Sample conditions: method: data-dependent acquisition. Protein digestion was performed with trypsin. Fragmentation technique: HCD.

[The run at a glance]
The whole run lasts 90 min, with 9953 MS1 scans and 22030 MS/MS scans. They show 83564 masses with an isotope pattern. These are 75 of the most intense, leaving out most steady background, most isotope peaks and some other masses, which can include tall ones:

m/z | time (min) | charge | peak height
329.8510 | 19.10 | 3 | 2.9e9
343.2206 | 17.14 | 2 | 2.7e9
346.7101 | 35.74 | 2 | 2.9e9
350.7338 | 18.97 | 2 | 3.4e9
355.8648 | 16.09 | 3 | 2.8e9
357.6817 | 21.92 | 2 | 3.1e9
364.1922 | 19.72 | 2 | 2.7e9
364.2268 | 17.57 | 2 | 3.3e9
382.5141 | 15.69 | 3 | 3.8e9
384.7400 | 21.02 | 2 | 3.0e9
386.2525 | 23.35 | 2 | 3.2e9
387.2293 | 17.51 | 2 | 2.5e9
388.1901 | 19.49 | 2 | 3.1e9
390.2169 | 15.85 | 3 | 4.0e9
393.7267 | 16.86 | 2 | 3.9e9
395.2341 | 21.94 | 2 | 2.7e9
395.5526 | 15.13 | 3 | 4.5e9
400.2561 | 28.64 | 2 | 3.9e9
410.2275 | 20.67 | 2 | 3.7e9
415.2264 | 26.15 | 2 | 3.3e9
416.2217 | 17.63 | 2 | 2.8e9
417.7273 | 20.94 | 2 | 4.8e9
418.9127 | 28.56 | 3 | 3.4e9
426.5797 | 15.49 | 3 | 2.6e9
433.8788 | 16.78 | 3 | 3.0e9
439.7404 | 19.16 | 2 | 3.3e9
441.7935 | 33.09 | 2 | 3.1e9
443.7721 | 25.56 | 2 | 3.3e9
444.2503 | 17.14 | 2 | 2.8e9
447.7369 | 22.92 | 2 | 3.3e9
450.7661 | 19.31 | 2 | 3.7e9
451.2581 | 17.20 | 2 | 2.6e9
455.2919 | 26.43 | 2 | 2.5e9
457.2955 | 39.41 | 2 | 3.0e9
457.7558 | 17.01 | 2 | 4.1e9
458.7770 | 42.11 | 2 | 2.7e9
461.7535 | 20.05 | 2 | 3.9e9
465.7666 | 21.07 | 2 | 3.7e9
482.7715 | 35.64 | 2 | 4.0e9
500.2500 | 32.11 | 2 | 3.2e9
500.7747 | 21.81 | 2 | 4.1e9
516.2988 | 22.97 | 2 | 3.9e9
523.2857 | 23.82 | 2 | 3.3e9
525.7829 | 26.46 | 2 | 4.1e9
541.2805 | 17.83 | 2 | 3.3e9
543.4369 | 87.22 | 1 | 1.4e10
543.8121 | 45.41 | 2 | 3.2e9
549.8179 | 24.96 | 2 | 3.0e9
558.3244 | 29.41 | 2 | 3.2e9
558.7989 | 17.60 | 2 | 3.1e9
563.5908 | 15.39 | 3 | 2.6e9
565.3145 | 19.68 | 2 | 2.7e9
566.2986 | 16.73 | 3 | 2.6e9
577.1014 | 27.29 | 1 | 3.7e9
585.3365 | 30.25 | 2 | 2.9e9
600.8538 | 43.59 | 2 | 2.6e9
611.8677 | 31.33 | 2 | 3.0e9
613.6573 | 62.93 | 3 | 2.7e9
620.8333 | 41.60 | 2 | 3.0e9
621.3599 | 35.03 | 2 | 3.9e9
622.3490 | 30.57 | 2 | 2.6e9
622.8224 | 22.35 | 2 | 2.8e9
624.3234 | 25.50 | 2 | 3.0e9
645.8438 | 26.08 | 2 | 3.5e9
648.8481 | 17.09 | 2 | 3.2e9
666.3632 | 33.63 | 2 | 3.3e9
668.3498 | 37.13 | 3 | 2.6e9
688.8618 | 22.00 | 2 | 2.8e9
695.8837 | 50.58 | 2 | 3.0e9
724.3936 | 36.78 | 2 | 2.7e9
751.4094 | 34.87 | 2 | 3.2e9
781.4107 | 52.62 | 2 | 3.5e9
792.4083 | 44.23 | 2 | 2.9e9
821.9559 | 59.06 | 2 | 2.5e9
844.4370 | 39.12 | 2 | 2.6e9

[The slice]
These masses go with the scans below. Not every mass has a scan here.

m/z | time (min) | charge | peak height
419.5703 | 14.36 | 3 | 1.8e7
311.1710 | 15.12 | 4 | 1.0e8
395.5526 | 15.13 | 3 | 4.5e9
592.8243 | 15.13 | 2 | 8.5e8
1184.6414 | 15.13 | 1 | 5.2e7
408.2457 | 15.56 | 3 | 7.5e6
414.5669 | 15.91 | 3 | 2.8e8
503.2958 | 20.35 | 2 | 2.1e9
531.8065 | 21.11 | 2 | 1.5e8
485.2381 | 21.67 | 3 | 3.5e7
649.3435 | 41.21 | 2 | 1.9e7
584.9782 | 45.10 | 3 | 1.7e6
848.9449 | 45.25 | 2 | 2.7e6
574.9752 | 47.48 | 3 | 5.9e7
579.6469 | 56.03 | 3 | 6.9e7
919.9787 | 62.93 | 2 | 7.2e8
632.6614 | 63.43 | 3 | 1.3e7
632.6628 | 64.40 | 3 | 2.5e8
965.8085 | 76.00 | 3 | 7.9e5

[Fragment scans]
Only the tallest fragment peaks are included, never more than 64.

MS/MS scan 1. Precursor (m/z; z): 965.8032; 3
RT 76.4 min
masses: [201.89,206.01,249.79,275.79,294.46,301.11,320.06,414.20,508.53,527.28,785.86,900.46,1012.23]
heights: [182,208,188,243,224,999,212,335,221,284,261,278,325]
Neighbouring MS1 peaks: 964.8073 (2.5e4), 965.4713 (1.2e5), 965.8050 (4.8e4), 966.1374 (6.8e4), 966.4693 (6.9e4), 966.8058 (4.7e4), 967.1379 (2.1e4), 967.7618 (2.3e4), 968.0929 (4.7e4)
Top candidate: NGELLILVELDKMM(ox)TEEEWSELGSI via the M+1 peak
ID confidence: 20%
Alternative assignments: NGELLILVELDKM(ox)MTEEEWSELGSI via the M+1 peak 20%; NGELLILVELDKMMTEEEW(ox)SELGSI via the M+1 peak 15%; anything else 45%
Same sequence; the site is what is uncertain.
Fragment matches (best match): 301.11 -> b3; 414.20 -> b4; 527.28 -> b5

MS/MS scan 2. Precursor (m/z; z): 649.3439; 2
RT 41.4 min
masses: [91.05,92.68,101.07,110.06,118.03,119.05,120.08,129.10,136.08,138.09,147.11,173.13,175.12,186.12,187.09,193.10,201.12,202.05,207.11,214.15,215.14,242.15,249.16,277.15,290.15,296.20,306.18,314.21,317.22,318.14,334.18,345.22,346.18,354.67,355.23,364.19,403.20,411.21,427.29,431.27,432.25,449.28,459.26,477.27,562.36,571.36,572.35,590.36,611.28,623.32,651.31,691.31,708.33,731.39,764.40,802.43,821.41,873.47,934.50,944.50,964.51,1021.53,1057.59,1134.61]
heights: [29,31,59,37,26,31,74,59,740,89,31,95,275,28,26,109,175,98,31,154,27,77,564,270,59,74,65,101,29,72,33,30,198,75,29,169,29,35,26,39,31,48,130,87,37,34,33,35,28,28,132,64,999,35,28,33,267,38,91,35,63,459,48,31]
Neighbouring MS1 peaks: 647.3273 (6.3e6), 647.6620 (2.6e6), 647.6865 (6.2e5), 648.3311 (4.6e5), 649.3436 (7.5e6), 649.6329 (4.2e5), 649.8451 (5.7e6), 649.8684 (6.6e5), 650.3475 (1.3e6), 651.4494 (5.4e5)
Top candidate: YLSLLPYTD(cam)R
ID confidence: 55%
Alternative assignments: anything else 45%
Fragment matches: 175.12 -> y1; 611.28 -> y4; 708.33 -> y5; 354.67 -> y5^2; 821.41 -> y6; 411.21 -> y6^2; 934.50 -> y7; 1021.53 -> y8; 1134.61 -> y9; 277.15 -> b2; 364.19 -> b3; 477.27 -> b4; 590.36 -> b5; 691.31 -> y5-NH3; 346.18 -> b3-H2O; 459.26 -> b4-H2O; 572.35 -> b5-H2O; 249.16 -> a2; 449.28 -> a4; 562.36 -> a5; 173.13 -> internal LS-CO; 201.12 -> internal LS; 296.20 -> internal LSL-H2O; 314.21 -> internal LSL; 427.29 -> internal LSLL; 136.08 -> Imm-Y

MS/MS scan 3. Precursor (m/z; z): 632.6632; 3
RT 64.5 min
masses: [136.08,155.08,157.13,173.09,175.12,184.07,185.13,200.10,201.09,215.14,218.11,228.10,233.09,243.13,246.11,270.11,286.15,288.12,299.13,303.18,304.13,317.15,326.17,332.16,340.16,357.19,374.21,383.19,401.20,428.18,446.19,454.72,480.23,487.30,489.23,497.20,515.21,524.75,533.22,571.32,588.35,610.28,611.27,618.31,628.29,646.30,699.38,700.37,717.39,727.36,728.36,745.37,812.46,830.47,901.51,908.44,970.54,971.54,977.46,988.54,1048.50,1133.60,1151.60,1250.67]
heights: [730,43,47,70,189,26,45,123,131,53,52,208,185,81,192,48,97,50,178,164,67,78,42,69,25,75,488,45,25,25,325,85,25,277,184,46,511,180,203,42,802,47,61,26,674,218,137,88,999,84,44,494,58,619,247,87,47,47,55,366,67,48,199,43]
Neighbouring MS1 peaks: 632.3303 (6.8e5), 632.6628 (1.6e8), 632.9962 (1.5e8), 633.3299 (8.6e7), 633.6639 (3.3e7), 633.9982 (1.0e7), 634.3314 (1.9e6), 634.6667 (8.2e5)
Top candidate: (cam)-STAESIVYSALETLAQR
ID confidence: 65%
Alternative assignments: anything else 35%
Fragment matches: 175.12 -> y1; 303.18 -> y2; 374.21 -> y3; 487.30 -> y4; 588.35 -> y5; 717.39 -> y6; 830.47 -> y7; 901.51 -> y8; 988.54 -> y9; 1151.60 -> y10; 1250.67 -> y11; 246.11 -> b2; 317.15 -> b3; 446.19 -> b4; 533.22 -> b5; 646.30 -> b6; 745.37 -> b7; 908.44 -> b8; 286.15 -> y2-NH3; 357.19 -> y3-NH3; 571.32 -> y5-NH3; 699.38 -> y6-H2O; 812.46 -> y7-H2O; 970.54 -> y9-H2O; 1133.60 -> y10-H2O; 228.10 -> b2-H2O; 299.13 -> b3-H2O; 428.18 -> b4-H2O; 515.21 -> b5-H2O; 628.29 -> b6-H2O; 727.36 -> b7-H2O; 977.46 -> b9-H2O; 1048.50 -> b10-H2O; 218.11 -> a2; 618.31 -> a6; 155.08 -> internal TA-H2O; 157.13 -> internal AL-CO; 173.09 -> internal TA; 185.13 -> internal AL; 200.10 -> internal AQ; 201.09 -> internal AE; 215.14 -> internal TL; 243.13 -> internal LE; 270.11 -> internal AES-H2O; 288.12 -> internal AES; 401.20 -> internal AESI; 136.08 -> Imm-Y; 971.54 -> y9-H2O isotope

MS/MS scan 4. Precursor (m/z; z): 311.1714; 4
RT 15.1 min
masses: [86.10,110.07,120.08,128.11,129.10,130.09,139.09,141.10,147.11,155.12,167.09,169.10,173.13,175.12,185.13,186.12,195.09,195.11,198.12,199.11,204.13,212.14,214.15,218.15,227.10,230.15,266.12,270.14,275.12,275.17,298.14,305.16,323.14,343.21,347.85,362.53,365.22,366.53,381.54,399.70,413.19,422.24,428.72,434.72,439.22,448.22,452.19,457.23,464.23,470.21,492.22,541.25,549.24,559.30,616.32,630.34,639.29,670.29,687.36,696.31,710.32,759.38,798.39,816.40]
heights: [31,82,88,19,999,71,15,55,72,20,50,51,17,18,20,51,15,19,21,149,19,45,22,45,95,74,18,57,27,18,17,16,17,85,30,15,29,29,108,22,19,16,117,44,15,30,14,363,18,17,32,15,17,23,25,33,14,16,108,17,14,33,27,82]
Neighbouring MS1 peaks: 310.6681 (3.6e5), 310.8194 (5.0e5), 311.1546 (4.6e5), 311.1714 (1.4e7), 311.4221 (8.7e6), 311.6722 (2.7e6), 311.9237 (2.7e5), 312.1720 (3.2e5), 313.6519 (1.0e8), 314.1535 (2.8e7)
Top candidate: unidentified

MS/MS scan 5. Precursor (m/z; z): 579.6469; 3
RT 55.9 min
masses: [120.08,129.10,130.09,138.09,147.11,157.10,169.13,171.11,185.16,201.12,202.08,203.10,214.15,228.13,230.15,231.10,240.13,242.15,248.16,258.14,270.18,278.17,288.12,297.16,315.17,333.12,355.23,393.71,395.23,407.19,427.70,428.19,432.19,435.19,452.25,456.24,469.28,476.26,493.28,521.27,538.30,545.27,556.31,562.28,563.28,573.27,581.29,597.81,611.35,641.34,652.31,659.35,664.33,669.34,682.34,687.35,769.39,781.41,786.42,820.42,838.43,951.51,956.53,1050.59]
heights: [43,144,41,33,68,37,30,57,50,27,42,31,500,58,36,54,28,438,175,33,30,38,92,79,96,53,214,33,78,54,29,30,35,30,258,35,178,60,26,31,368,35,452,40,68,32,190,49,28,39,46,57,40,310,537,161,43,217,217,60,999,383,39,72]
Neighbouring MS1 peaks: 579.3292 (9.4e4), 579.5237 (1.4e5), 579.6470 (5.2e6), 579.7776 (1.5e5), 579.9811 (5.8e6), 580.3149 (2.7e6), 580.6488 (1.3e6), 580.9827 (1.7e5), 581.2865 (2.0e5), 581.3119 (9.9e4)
Top candidate: (cam)-ALLNSMVIGVTEGFTK
ID confidence: 75%
Alternative assignments: anything else 25%
Fragment matches: 147.11 -> y1; 248.16 -> y2; 395.23 -> y3; 452.25 -> y4; 581.29 -> y5; 682.34 -> y6; 781.41 -> y7; 838.43 -> y8; 951.51 -> y9; 476.26 -> y9^2; 1050.59 -> y10; 242.15 -> b2; 355.23 -> b3; 469.28 -> b4; 556.31 -> b5; 687.35 -> b6; 786.42 -> b7; 956.53 -> b9; 129.10 -> y1-H2O; 130.09 -> y1-NH3; 230.15 -> y2-H2O; 563.28 -> y5-H2O; 664.33 -> y6-H2O; 820.42 -> y8-H2O; 538.30 -> b5-H2O; 669.34 -> b6-H2O; 769.39 -> b7-NH3; 214.15 -> a2; 659.35 -> a6; 157.10 -> internal GV; 171.11 -> internal IG; 201.12 -> internal VT; 202.08 -> internal NS; 203.10 -> internal TE-CO; 228.13 -> internal LN; 231.10 -> internal TE; 240.13 -> internal GVT-H2O; 258.14 -> internal GVT; 270.18 -> internal VIG; 288.12 -> internal TEG; 297.16 -> internal LNS-H2O; 315.17 -> internal LNS; 333.12 -> internal NSM; 432.19 -> internal NSMV; 435.19 -> internal TEGF; 120.08 -> Imm-F

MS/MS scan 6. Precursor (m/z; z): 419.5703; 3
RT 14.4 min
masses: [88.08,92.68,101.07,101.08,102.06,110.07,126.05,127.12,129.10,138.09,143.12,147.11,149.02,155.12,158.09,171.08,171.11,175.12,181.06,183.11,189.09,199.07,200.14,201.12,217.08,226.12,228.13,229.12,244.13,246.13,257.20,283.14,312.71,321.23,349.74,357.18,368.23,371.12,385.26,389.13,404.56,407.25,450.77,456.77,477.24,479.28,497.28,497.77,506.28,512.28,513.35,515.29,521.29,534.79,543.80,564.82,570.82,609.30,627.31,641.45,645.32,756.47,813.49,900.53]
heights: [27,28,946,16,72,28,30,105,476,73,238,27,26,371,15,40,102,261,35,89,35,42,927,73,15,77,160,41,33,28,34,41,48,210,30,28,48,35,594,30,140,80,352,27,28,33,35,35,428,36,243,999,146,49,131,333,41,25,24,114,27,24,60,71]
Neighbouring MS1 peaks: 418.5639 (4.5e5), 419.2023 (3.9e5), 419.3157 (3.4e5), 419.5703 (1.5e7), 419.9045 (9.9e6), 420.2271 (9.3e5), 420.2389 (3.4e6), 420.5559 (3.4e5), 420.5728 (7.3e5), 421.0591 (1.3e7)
Top candidate: (cam)-AVESGDKKPLR
ID confidence: 80%
Alternative assignments: anything else 20%
Fragment matches: 175.12 -> y1; 385.26 -> y3; 513.35 -> y4; 641.45 -> y5; 321.23 -> y5^2; 756.47 -> y6; 813.49 -> y7; 407.25 -> y7^2; 900.53 -> y8; 450.77 -> y8^2; 515.29 -> y9^2; 564.82 -> y10^2; 228.13 -> b2; 357.18 -> b3; 158.09 -> y1-NH3; 368.23 -> y3-NH3; 312.71 -> y5-NH3^2; 506.28 -> y9-H2O^2; 101.07 -> a1; 200.14 -> a2; 189.09 -> internal ES-CO; 199.07 -> internal ES-H2O; 201.12 -> internal VE-CO; 217.08 -> internal ES; 229.12 -> internal VE; 244.13 -> internal DK; 257.20 -> internal KK; 389.13 -> internal ESGD; 102.06 -> Imm-E

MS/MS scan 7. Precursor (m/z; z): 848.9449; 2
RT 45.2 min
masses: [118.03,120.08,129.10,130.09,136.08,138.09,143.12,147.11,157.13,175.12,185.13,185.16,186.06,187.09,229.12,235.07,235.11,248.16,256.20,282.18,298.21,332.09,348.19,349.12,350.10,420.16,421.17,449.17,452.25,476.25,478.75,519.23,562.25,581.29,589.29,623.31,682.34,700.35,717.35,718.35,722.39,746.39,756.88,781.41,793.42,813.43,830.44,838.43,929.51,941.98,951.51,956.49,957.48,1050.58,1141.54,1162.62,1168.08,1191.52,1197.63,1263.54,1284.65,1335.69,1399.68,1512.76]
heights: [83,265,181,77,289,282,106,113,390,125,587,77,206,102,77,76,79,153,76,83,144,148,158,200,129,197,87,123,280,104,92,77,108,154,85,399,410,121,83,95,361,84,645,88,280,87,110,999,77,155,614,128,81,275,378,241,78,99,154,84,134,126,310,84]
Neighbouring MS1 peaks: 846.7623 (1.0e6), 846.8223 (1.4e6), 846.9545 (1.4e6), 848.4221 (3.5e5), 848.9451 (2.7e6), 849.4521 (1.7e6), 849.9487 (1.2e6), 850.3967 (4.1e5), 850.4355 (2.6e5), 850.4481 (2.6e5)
Top candidate: ALLN(deam)SM(ox)VIGVTEGFTK
ID confidence: 99%
Alternative assignments: none found
Fragment matches: 147.11 -> y1; 248.16 -> y2; 452.25 -> y4; 581.29 -> y5; 682.34 -> y6; 781.41 -> y7; 838.43 -> y8; 951.51 -> y9; 1050.58 -> y10; 1197.63 -> y11; 1284.65 -> y12; 1399.68 -> y13; 700.35 -> y13^2; 1512.76 -> y14; 756.88 -> y14^2; 813.43 -> y15^2; 185.13 -> b2; 298.21 -> b3; 129.10 -> y1-H2O; 130.09 -> y1-NH3; 1335.69 -> y13-CH4SO; 157.13 -> a2; 229.12 -> internal LN(deam); 235.07 -> internal SM(ox); 449.17 -> internal N(deam)SM(ox)V; 120.08 -> Imm-F

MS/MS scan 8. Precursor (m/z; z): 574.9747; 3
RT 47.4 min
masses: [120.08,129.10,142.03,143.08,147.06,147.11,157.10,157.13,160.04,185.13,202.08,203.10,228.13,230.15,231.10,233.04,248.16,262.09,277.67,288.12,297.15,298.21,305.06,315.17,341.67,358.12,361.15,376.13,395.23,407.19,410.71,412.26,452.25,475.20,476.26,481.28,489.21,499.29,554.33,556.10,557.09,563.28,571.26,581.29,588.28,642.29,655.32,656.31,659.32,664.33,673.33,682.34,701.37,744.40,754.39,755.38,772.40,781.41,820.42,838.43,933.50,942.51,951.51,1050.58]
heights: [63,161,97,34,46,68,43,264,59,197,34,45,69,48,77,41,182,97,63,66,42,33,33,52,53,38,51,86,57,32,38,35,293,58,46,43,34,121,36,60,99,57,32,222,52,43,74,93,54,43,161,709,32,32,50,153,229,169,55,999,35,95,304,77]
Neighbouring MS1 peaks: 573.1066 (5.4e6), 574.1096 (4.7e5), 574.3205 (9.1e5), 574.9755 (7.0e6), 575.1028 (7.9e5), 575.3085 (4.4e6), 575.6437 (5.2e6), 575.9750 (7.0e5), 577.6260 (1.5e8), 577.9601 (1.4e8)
Top candidate: none found

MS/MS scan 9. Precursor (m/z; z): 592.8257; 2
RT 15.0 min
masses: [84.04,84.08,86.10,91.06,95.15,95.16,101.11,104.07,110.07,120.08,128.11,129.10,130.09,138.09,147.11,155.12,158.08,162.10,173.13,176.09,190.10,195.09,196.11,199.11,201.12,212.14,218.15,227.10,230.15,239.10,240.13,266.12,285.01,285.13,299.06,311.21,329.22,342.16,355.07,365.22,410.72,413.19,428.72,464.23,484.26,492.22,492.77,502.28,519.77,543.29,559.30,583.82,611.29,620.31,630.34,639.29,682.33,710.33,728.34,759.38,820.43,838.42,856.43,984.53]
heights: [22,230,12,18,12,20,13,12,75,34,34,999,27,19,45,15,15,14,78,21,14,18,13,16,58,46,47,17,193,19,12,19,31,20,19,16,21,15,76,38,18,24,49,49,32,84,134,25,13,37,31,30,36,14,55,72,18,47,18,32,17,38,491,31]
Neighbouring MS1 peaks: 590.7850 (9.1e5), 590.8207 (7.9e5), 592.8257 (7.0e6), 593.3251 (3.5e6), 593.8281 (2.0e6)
Top candidate: VTKPEAGHFAK
ID confidence: 99%
Alternative assignments: none found
Fragment matches: 147.11 -> y1; 218.15 -> y2; 365.22 -> y3; 502.28 -> y4; 559.30 -> y5; 630.34 -> y6; 759.38 -> y7; 856.43 -> y8; 428.72 -> y8^2; 984.53 -> y9; 492.77 -> y9^2; 543.29 -> y10^2; 201.12 -> b2; 329.22 -> b3; 820.43 -> b8; 410.72 -> b8^2; 484.26 -> b9^2; 519.77 -> b10^2; 129.10 -> y1-H2O; 130.09 -> y1-NH3; 838.42 -> y8-H2O; 311.21 -> b3-H2O; 173.13 -> a2; 583.82 -> precursor-H2O^2; 266.12 -> internal AGH; 342.16 -> internal GHF; 413.19 -> internal AGHF; 492.22 -> internal PEAGH; 639.29 -> internal PEAGHF; 84.04 -> Imm-E-H2O; 84.08 -> Imm-K-NH3; 101.11 -> Imm-K; 110.07 -> Imm-H; 120.08 -> Imm-F

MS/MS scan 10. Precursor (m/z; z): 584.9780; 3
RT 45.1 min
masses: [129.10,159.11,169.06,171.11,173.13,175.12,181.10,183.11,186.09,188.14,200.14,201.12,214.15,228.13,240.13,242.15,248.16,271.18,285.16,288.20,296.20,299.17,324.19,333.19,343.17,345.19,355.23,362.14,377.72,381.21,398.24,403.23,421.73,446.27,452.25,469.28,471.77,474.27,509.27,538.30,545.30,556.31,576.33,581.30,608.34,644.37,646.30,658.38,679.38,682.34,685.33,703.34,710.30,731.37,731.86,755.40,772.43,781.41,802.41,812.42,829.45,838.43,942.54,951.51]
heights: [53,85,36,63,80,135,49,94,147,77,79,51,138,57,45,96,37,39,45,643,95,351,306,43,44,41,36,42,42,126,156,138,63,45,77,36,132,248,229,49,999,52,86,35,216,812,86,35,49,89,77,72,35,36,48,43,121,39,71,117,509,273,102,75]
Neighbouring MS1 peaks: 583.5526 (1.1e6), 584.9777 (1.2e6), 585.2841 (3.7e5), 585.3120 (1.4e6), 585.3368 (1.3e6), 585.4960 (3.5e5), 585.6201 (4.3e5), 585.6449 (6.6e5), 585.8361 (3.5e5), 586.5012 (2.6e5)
Top candidate: (cam)-ALLNSM(ox)VIGVTEGFTK
ID confidence: 40%
Alternative assignments: anything else 60%
Fragment matches: 248.16 -> y2; 452.25 -> y4; 581.30 -> y5; 682.34 -> y6; 781.41 -> y7; 838.43 -> y8; 951.51 -> y9; 242.15 -> b2; 355.23 -> b3; 469.28 -> b4; 556.31 -> b5; 703.34 -> b6; 802.41 -> b7; 129.10 -> y1-H2O; 538.30 -> b5-H2O; 685.33 -> b6-H2O; 214.15 -> a2

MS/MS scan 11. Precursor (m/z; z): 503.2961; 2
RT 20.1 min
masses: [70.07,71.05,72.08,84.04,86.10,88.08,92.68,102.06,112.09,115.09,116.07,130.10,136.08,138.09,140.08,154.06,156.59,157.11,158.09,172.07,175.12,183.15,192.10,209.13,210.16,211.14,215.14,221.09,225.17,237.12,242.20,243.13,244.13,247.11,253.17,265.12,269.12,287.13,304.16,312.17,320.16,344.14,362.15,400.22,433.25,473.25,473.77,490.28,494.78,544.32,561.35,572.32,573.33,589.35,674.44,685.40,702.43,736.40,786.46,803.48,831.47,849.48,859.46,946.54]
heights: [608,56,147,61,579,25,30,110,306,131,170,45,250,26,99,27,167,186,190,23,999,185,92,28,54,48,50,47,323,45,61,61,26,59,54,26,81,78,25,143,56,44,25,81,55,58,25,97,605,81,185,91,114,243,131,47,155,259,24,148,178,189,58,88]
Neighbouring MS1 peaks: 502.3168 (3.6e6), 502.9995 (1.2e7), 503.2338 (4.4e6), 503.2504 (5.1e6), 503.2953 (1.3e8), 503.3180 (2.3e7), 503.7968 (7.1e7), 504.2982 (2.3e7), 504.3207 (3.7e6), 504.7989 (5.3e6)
Top candidate: RIYGVLER
ID confidence: 70%
Alternative assignments: RLYGVLER 30%
The I/L forms fit the peaks equally well.
Fragment matches (best match): 175.12 -> y1; 304.16 -> y2; 573.33 -> y5; 736.40 -> y6; 849.48 -> y7; 433.25 -> b3; 490.28 -> b4; 589.35 -> b5; 702.43 -> b6; 831.47 -> b7; 157.11 -> y1-H2O; 158.09 -> y1-NH3; 287.13 -> y2-NH3; 400.22 -> y3-NH3; 253.17 -> b2-NH3; 473.25 -> b4-NH3; 572.32 -> b5-NH3; 685.40 -> b6-NH3; 242.20 -> a2; 561.35 -> a5; 674.44 -> a6; 803.48 -> a7; 494.78 -> precursor-NH3^2; 215.14 -> internal LE-CO; 221.09 -> internal YG; 243.13 -> internal LE; 320.16 -> internal YGV; 72.08 -> Imm-V; 84.04 -> Imm-E-H2O; 86.10 -> Imm-L/I; 102.06 -> Imm-E; 112.09 -> Imm-R-NH3; 136.08 -> Imm-Y

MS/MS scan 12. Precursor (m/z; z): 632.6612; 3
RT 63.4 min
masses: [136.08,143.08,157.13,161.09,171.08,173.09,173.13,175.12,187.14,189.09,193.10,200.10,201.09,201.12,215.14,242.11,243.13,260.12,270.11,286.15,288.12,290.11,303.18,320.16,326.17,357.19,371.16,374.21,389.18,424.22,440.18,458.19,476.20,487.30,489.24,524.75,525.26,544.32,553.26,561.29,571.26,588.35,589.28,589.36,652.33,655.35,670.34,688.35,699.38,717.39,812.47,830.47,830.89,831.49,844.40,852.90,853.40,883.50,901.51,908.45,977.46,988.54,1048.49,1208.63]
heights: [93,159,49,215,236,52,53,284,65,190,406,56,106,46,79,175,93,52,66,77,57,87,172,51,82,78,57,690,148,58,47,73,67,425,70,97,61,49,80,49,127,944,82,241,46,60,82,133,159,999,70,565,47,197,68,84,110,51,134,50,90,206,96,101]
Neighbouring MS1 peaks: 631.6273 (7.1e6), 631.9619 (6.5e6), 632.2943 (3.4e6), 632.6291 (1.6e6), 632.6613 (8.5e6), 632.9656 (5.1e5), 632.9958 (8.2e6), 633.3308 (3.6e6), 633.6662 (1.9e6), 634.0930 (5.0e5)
Top candidate: none found

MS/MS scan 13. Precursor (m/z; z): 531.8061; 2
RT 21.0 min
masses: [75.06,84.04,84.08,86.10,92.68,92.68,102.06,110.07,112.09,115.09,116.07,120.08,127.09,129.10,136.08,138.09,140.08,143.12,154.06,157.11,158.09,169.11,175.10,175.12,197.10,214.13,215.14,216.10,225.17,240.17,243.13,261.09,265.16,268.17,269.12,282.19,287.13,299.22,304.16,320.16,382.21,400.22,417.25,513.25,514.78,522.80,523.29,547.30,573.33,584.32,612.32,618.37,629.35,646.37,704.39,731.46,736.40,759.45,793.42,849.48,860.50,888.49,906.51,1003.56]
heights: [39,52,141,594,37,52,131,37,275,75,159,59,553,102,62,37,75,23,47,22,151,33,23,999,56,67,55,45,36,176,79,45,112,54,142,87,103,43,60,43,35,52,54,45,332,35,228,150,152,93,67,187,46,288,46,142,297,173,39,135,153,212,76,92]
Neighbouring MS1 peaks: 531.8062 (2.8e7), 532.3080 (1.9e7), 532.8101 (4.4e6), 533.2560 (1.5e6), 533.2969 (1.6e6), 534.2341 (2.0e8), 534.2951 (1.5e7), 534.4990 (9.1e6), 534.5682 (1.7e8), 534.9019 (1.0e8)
Top candidate: (cam)-RIYGVLER
ID confidence: 70%
Alternative assignments: (cam)-RLYGVLER 15%
The I/L forms fit the peaks equally well.
Fragment matches (best match): 175.12 -> y1; 304.16 -> y2; 417.25 -> y3; 573.33 -> y5; 736.40 -> y6; 849.48 -> y7; 214.13 -> b1; 547.30 -> b4; 646.37 -> b5; 759.45 -> b6; 888.49 -> b7; 157.11 -> y1-H2O; 158.09 -> y1-NH3; 287.13 -> y2-NH3; 400.22 -> y3-NH3; 629.35 -> b5-NH3; 299.22 -> a2; 618.37 -> a5; 731.46 -> a6; 860.50 -> a7; 522.80 -> precursor-H2O^2; 523.29 -> precursor-NH3^2; 215.14 -> internal LE-CO; 243.13 -> internal LE; 320.16 -> internal YGV; 84.04 -> Imm-E-H2O; 86.10 -> Imm-L/I; 102.06 -> Imm-E; 112.09 -> Imm-R-NH3; 136.08 -> Imm-Y

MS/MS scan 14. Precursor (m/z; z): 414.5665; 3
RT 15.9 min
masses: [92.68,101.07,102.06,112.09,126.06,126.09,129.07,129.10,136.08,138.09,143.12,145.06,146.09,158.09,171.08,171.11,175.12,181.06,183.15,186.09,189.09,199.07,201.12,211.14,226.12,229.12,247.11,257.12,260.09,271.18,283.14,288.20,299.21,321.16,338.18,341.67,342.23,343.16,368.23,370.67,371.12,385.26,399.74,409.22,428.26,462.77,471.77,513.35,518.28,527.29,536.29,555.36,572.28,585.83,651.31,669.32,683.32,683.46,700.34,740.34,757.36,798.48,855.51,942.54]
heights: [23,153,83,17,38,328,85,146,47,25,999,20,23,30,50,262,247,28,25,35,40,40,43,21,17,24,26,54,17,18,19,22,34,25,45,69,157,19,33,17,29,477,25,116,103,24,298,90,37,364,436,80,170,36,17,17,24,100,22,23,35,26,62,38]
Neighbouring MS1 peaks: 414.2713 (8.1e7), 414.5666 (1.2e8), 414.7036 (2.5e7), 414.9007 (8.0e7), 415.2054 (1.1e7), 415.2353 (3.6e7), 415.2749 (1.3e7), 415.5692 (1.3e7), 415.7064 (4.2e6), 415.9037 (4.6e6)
Top candidate: AVESGDKK(ac)PLR
ID confidence: 50%
Alternative assignments: AVESGDK(ac)KPLR 35%
Same sequence; the site is what is uncertain.
Fragment matches (best match): 175.12 -> y1; 288.20 -> y2; 385.26 -> y3; 555.36 -> y4; 683.46 -> y5; 342.23 -> y5^2; 798.48 -> y6; 399.74 -> y6^2; 855.51 -> y7; 428.26 -> y7^2; 942.54 -> y8; 471.77 -> y8^2; 536.29 -> y9^2; 585.83 -> y10^2; 171.11 -> b2; 158.09 -> y1-NH3; 271.18 -> y2-NH3; 368.23 -> y3-NH3; 462.77 -> y8-H2O^2; 527.29 -> y9-H2O^2; 669.32 -> b7-H2O; 143.12 -> a2; 145.06 -> internal SG; 183.15 -> internal PL-CO; 201.12 -> internal VE-CO; 211.14 -> internal PL; 229.12 -> internal VE; 260.09 -> internal SGD; 299.21 -> internal KK(ac); 102.06 -> Imm-E; 112.09 -> Imm-R-NH3; 126.09 -> Imm-K(ac)-NH3

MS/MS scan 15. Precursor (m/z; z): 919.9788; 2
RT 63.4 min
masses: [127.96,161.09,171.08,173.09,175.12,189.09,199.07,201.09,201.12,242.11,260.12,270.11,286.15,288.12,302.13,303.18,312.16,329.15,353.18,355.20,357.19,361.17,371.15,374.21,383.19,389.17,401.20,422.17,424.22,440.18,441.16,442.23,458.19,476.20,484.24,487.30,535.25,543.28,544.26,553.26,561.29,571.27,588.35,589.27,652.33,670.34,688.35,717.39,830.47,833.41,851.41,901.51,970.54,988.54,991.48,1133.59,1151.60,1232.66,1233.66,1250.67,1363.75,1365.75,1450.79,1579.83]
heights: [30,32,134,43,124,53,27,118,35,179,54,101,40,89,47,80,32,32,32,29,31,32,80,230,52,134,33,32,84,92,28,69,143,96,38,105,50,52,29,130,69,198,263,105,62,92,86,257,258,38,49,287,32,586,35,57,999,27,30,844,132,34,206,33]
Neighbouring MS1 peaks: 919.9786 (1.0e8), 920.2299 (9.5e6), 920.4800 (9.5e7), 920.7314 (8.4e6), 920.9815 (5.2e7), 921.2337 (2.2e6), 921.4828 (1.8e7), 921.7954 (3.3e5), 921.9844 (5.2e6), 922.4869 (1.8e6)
Top candidate: STAESIVYSALETLAQR
ID confidence: 99%
Alternative assignments: none found
Fragment matches: 175.12 -> y1; 303.18 -> y2; 374.21 -> y3; 487.30 -> y4; 588.35 -> y5; 717.39 -> y6; 830.47 -> y7; 901.51 -> y8; 988.54 -> y9; 1151.60 -> y10; 1250.67 -> y11; 1363.75 -> y12; 1450.79 -> y13; 1579.83 -> y14; 189.09 -> b2; 260.12 -> b3; 389.17 -> b4; 476.20 -> b5; 688.35 -> b7; 851.41 -> b8; 286.15 -> y2-NH3; 357.19 -> y3-NH3; 970.54 -> y9-H2O; 1133.59 -> y10-H2O; 1232.66 -> y11-H2O; 171.08 -> b2-H2O; 242.11 -> b3-H2O; 371.15 -> b4-H2O; 458.19 -> b5-H2O; 571.27 -> b6-H2O; 670.34 -> b7-H2O; 833.41 -> b8-H2O; 991.48 -> b10-H2O; 161.09 -> a2; 361.17 -> a4; 173.09 -> internal TA; 201.09 -> internal AE; 201.12 -> internal SI; 270.11 -> internal AES-H2O; 288.12 -> internal AES; 302.13 -> internal TAE; 401.20 -> internal AESI; 1233.66 -> y11-H2O isotope

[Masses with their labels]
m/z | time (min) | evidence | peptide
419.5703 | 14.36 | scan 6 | (cam)-AVESGDKKPLR (uncertain)
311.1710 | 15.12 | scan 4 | unknown
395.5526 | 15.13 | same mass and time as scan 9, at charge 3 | VTKPEAGHFAK
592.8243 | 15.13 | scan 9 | VTKPEAGHFAK
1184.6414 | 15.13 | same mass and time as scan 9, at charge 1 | VTKPEAGHFAK
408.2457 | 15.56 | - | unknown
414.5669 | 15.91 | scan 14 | AVESGDKK(ac)PLR (site uncertain)
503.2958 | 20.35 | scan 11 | RIYGVLER (I or L uncertain)
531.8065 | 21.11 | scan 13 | (cam)-RIYGVLER (I or L uncertain)
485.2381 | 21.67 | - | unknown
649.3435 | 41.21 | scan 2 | YLSLLPYTD(cam)R (uncertain)
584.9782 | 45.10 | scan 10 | (cam)-ALLNSM(ox)VIGVTEGFTK (only a guess)
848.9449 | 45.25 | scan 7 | ALLN(deam)SM(ox)VIGVTEGFTK
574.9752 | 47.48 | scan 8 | unknown
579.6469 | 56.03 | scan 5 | (cam)-ALLNSMVIGVTEGFTK (uncertain)
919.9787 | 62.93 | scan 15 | STAESIVYSALETLAQR
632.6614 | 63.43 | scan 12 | unknown
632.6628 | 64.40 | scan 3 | (cam)-STAESIVYSALETLAQR (uncertain)
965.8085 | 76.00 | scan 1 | NGELLILVELDKMM(ox)TEEEWSELGSI via the M+1 peak (only a guess)